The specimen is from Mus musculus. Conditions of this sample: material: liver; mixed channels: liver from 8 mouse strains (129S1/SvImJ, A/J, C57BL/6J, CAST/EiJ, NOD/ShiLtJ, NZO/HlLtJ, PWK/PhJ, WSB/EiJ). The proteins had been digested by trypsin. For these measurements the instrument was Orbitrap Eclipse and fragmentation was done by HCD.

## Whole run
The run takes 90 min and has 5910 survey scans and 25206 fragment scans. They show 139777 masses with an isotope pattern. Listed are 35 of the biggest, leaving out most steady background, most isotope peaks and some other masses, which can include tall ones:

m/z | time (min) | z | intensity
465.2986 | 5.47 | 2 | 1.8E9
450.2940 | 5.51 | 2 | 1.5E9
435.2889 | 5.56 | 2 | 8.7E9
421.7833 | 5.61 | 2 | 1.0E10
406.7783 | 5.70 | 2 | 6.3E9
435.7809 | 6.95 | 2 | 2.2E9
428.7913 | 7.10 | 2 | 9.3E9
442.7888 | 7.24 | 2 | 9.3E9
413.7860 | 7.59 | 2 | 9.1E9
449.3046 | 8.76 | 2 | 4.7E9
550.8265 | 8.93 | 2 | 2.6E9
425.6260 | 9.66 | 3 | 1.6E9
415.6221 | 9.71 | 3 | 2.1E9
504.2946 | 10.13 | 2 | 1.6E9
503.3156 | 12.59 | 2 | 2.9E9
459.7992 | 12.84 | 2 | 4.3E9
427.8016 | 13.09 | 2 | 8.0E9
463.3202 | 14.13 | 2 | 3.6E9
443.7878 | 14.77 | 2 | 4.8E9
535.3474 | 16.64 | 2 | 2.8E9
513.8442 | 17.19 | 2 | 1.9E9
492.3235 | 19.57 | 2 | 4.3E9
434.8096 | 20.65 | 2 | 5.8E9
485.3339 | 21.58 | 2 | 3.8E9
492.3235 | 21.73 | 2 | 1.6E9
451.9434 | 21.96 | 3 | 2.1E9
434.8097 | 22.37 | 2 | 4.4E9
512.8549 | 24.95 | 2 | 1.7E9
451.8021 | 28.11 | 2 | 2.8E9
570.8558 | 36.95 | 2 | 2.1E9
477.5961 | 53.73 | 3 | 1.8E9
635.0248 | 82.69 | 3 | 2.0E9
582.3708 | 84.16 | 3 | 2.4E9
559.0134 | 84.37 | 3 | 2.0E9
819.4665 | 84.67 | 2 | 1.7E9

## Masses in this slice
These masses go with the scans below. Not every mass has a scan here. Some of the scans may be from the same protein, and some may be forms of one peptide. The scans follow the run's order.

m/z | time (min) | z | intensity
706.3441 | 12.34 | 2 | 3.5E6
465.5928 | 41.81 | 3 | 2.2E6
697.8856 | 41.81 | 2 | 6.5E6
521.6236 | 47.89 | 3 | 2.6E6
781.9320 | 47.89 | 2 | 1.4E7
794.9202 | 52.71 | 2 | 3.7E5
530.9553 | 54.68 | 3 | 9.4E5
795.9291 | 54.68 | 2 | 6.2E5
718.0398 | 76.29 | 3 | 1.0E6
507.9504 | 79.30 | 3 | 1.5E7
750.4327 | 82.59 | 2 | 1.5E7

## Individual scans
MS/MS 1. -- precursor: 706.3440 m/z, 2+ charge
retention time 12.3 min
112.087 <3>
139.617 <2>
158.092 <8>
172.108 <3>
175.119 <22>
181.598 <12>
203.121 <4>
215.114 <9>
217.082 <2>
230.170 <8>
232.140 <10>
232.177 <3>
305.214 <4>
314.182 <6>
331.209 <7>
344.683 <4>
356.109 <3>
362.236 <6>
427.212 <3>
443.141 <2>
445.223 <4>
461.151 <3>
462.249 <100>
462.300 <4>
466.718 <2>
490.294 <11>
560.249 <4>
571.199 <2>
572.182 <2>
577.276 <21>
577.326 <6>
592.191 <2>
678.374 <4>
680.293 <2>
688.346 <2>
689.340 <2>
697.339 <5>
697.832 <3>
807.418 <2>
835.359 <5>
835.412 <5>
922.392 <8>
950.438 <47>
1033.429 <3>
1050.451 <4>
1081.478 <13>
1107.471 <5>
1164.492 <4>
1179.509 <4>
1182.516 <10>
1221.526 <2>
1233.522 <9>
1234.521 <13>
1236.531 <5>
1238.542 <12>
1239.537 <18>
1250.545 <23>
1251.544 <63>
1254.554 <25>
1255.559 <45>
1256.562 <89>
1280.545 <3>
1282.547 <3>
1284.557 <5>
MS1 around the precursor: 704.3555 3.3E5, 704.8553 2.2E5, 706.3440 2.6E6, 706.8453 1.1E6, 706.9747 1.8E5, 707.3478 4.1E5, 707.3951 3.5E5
Sequence: (tmtpro)-GQSEEDMVGR, probability 0.99
From: Xanthine dehydrogenase/oxidase (Xdh, Q00519)
Peak identities: 462.25 [y(4)], 950.44 [b(6)], 175.12 [y(1)], 577.28 [y(5)], 1081.48 [b(7)], 490.29 [b(2)], 232.14 [y(2)], 215.11 [y(2)-NH3], 922.39 [y(8)], 158.09 [y(1)-NH3], 331.21 [y(3)], 577.33 [b(3)], 362.24 [b(1)], 314.18 [y(3)-NH3], 835.41 [b(5)], 697.34 [p-H2O++], 835.36 [y(7)], 560.25 [y(5)-NH3], 305.21 [whole tag], 1050.45 [y(9)], 462.30 [a(2)], 445.22 [y(4)-NH3], 112.09 [imm(R-NH3)], 461.15 [int SEED], 697.83 [p-NH3++], 1033.43 [y(9)-NH3], 217.08 [int SE], 807.42 [a(5)], 689.34 [b(4)-NH3]

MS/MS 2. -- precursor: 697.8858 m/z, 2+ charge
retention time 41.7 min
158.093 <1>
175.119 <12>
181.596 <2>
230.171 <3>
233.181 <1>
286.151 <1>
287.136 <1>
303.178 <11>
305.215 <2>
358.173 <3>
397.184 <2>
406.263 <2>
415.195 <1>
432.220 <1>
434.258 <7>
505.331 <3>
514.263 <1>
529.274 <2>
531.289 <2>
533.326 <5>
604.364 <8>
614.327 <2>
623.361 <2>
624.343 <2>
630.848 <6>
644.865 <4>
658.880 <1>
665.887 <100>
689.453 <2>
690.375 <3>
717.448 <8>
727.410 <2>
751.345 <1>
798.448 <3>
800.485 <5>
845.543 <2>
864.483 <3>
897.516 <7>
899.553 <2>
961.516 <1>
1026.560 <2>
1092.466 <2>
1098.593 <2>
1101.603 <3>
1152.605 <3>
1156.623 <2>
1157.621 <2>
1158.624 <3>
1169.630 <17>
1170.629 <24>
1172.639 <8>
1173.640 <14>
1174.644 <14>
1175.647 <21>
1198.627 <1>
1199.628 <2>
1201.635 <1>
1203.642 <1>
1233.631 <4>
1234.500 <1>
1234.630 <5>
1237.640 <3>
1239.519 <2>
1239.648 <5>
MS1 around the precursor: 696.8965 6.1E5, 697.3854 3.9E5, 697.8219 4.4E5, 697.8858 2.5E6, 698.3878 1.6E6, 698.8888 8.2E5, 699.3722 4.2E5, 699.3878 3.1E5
Sequence: (tmtpro)-EVALM(ox)VQER, probability 0.99
From: Alpha-aminoadipic semialdehyde dehydrogenase (Aldh7a1, Q9DBF1)
Peak identities: 665.89 [p-CH4SO++], 175.12 [y(1)], 604.36 [b(3)], 717.45 [b(4)], 434.26 [b(1)], 897.52 [y(8)-CH4SO], 800.49 [b(5)-CH4SO], 533.33 [b(2)], 798.45 [y(7)-CH4SO], 505.33 [a(2)], 864.48 [b(5)], 531.29 [y(4)], 899.55 [b(6)-CH4SO], 689.45 [a(4)], 406.26 [a(1)], 614.33 [y(5)-CH4SO], 727.41 [y(6)-CH4SO], 305.22 [whole tag], 158.09 [y(1)-NH3], 432.22 [y(3)], 514.26 [y(4)-NH3], 961.52 [y(8)], 415.20 [y(3)-NH3], 286.15 [y(2)-H2O], 287.14 [y(2)-NH3]

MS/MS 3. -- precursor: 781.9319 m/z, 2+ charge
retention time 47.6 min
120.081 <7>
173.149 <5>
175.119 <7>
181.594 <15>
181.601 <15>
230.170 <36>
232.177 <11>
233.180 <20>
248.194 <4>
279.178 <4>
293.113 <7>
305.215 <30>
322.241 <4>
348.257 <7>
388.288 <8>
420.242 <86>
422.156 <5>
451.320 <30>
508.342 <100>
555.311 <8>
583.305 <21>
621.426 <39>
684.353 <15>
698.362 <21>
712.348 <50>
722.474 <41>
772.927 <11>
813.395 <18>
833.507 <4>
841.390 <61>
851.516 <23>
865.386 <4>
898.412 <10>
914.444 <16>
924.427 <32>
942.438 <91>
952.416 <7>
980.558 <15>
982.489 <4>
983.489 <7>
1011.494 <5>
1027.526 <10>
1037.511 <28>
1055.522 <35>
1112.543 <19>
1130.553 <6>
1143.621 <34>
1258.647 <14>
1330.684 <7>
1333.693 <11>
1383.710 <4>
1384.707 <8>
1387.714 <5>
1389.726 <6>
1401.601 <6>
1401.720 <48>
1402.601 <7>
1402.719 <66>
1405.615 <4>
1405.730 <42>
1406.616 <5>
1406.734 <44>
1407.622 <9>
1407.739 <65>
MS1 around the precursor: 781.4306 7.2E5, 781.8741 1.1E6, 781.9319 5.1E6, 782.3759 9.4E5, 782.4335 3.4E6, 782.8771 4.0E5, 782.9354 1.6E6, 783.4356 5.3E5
Sequence: (tmtpro)-DYEETIGK(tmtpro), probability 0.99
From: Alpha-aminoadipic semialdehyde dehydrogenase (Aldh7a1, Q9DBF1)
Peak identities: 508.34 [y(2)], 942.44 [b(5)], 420.24 [b(1)], 841.39 [b(4)], 712.35 [b(3)], 722.47 [y(4)], 621.43 [y(3)], 1055.52 [b(6)], 1143.62 [y(7)], 924.43 [b(5)-H2O], 305.22 [whole tag], 451.32 [y(1)], 1037.51 [b(6)-H2O], 851.52 [y(5)], 583.31 [b(2)], 1112.54 [b(7)], 914.44 [a(5)], 980.56 [y(6)], 684.35 [a(3)], 772.93 [p-H2O++], 1027.53 [a(6)], 555.31 [a(2)], 293.11 [int YE], 422.16 [int YEE], 833.51 [y(5)-H2O]
Probable co-eluting peptide: (tmtpro)-SNDEDSFAFAR (2+), giving 175.12 [y(1)], 698.36 [y(6)], 813.40 [y(7)], 865.39 [b(5)], 952.42 [b(6)]

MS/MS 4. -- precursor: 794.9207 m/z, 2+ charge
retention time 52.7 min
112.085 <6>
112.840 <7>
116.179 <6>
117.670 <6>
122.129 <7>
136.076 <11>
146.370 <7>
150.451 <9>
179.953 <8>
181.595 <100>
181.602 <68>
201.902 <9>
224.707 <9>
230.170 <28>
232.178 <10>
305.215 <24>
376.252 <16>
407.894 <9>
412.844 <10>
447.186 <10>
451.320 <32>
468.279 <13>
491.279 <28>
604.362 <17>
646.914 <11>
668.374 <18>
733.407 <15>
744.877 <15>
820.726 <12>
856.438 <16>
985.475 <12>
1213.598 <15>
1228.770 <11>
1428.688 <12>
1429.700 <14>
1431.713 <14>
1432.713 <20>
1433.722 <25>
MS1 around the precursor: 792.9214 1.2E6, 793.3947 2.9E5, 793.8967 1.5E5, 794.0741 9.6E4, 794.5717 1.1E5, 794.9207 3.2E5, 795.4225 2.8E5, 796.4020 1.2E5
Sequence: (tmtpro)-ADLEGMC(cam)GK(tmtpro), probability 0.99
From: Xanthine dehydrogenase/oxidase (Xdh, Q00519)
Peak identities: 451.32 [y(1)], 491.28 [b(2)], 305.22 [whole tag], 668.37 [y(3)], 604.36 [b(3)], 856.44 [y(5)], 376.25 [b(1)], 1213.60 [y(8)], 733.41 [b(4)], 985.48 [y(6)]

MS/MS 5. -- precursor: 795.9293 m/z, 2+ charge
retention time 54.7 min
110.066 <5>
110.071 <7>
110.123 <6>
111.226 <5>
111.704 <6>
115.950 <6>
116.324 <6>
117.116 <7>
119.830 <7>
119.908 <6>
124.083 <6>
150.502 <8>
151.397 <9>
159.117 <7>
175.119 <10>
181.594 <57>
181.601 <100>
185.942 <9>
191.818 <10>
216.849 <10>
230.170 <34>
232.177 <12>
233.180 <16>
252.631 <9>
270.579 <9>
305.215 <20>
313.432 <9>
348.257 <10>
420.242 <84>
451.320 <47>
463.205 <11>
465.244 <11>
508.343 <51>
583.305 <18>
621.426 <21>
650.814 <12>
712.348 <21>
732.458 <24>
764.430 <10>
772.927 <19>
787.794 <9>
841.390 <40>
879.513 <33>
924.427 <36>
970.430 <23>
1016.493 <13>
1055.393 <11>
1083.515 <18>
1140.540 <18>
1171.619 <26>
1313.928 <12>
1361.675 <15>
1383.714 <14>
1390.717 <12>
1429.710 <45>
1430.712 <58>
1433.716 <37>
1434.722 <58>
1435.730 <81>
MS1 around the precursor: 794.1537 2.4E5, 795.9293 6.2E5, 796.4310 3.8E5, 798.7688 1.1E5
Compared with scan 3, this peptide measures about 27.99 Da heavier. Shared peaks include that scan's b(1), b(2), b(3), b(4), y(1), y(2) and y(3). Moved by the same mass: that scan's b(5) to 970.43, b(6) to 1083.52, b(7) to 1140.54, y(5) to 879.51, y(7) to 1171.62.
Sequence: (tmtpro)-DYEET(fo)IGK(tmtpro), probability 0.90
From: Alpha-aminoadipic semialdehyde dehydrogenase (Aldh7a1, Q9DBF1)
Peak identities: 420.24 [b(1)], 508.34 [y(2)], 451.32 [y(1)], 841.39 [b(4)], 879.51 [y(5)], 1171.62 [y(7)], 732.46 [y(4)-H2O], 970.43 [b(5)], 712.35 [b(3)], 621.43 [y(3)], 305.22 [whole tag], 583.31 [b(2)], 1083.52 [b(6)], 1140.54 [b(7)]

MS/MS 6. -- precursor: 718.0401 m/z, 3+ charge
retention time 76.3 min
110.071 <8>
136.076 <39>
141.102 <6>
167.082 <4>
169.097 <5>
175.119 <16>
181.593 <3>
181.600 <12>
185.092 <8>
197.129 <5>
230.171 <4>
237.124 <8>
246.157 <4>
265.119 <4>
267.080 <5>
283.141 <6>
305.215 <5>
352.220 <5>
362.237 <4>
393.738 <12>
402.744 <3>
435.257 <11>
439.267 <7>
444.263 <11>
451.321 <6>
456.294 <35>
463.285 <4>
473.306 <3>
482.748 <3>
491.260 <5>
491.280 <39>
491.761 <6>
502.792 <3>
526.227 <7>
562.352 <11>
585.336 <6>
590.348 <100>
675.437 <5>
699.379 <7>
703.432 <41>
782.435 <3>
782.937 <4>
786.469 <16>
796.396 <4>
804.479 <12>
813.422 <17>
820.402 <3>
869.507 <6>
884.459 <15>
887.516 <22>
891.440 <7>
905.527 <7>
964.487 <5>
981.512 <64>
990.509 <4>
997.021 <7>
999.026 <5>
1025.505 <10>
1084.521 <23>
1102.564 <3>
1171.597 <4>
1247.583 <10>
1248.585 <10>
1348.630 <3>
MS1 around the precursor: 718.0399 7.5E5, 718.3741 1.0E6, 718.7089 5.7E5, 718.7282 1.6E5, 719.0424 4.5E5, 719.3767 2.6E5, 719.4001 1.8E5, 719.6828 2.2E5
Sequence: (tmtpro)-GEVITTYCPANNEPIAR, probability 0.99
From: Alpha-aminoadipic semialdehyde dehydrogenase (Aldh7a1, Q9DBF1)
Peak identities: 590.35 [b(3)], 981.51 [y(9)], 703.43 [b(4)], 491.28 [b(2)], 136.08 [imm(Y)], 456.29 [y(4)], 1084.52 [y(10)], 887.52 [b(6)-H2O], 813.42 [y(7)], 786.47 [b(5)-H2O], 175.12 [y(1)], 884.46 [y(8)], 804.48 [b(5)], 562.35 [a(3)], 1248.59 [y(11) 13C], 1247.58 [y(11)], 237.12 [int TY-CO], 905.53 [b(6)], 526.23 [int PANNE], 699.38 [y(6)], 439.27 [y(4)-NH3], 585.34 [y(5)], 283.14 [int PAN], 141.10 [int PA-CO], 491.76 [y(9)++ 13C], 267.08 [int YC], 964.49 [y(9)-NH3], 169.10 [int PA], 305.22 [whole tag], 491.26 [y(9)++], 675.44 [a(4)], 463.29 [a(2)], 1171.60 [b(8)], 796.40 [y(7)-NH3], 246.16 [y(2)], 362.24 [b(1)], 265.12 [int TY], 1348.63 [y(12)], 482.75 [y(9)-NH3++]

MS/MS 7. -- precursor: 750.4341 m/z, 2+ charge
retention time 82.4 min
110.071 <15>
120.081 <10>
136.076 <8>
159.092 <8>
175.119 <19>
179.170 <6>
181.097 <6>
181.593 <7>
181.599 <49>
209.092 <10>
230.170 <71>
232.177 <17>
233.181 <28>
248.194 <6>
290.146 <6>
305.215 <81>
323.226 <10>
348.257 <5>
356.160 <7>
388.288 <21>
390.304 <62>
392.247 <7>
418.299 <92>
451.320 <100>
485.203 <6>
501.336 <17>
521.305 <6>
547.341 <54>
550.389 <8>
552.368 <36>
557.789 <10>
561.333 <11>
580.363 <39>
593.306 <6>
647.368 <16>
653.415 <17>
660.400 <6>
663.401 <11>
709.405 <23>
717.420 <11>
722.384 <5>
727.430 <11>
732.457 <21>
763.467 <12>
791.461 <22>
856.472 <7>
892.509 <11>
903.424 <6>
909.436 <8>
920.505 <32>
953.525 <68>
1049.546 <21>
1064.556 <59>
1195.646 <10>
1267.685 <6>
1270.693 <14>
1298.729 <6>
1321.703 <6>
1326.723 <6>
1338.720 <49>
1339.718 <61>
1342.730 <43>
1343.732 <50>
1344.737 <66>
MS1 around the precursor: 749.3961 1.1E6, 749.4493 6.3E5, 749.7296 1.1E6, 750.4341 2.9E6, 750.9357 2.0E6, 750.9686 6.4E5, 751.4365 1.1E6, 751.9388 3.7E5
Sequence: (tmtpro)-IT(fo)PFEEK(tmtpro), probability 0.90
From: Malate dehydrogenase, mitochondrial (Mdh2, P08249)
Peak identities: 451.32 [y(1)], 418.30 [b(1)], 305.22 [whole tag], 953.53 [y(5)], 390.30 [a(1)], 1064.56 [y(6)-H2O], 547.34 [b(2)], 580.36 [y(2)], 920.51 [b(5)], 709.41 [y(3)], 791.46 [b(4)], 1049.55 [b(6)], 763.47 [a(4)], 892.51 [a(5)], 120.08 [imm(F)], 856.47 [y(4)]

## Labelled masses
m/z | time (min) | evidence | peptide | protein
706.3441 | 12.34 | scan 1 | (tmtpro)-GQSEEDMVGR | Xdh
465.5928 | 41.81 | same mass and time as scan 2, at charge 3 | (tmtpro)-EVALM(ox)VQER | Aldh7a1
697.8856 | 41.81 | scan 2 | (tmtpro)-EVALM(ox)VQER | Aldh7a1
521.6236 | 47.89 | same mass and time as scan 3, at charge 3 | (tmtpro)-DYEETIGK(tmtpro) | Aldh7a1
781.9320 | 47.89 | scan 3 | (tmtpro)-DYEETIGK(tmtpro) | Aldh7a1
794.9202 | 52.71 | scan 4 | (tmtpro)-ADLEGMC(cam)GK(tmtpro) | Xdh
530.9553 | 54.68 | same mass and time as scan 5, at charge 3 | (tmtpro)-DYEET(fo)IGK(tmtpro) | Aldh7a1
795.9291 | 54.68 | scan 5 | (tmtpro)-DYEET(fo)IGK(tmtpro) | Aldh7a1
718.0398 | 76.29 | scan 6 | (tmtpro)-GEVITTYCPANNEPIAR | Aldh7a1
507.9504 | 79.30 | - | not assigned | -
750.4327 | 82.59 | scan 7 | (tmtpro)-IT(fo)PFEEK(tmtpro) | Mdh2

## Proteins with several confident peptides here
- Scans 1 and 4: 2 peptides of Xanthine dehydrogenase/oxidase (Xdh, Q00519). These scans cover residues 532-540 and 569-578 of its 1335 residues.
- Scans 2, 3, 5 and 6: 3 peptides of Alpha-aminoadipic semialdehyde dehydrogenase (Aldh7a1, Q9DBF1). These scans cover residues 63-79, 87-94 and 281-289 of its 539 residues.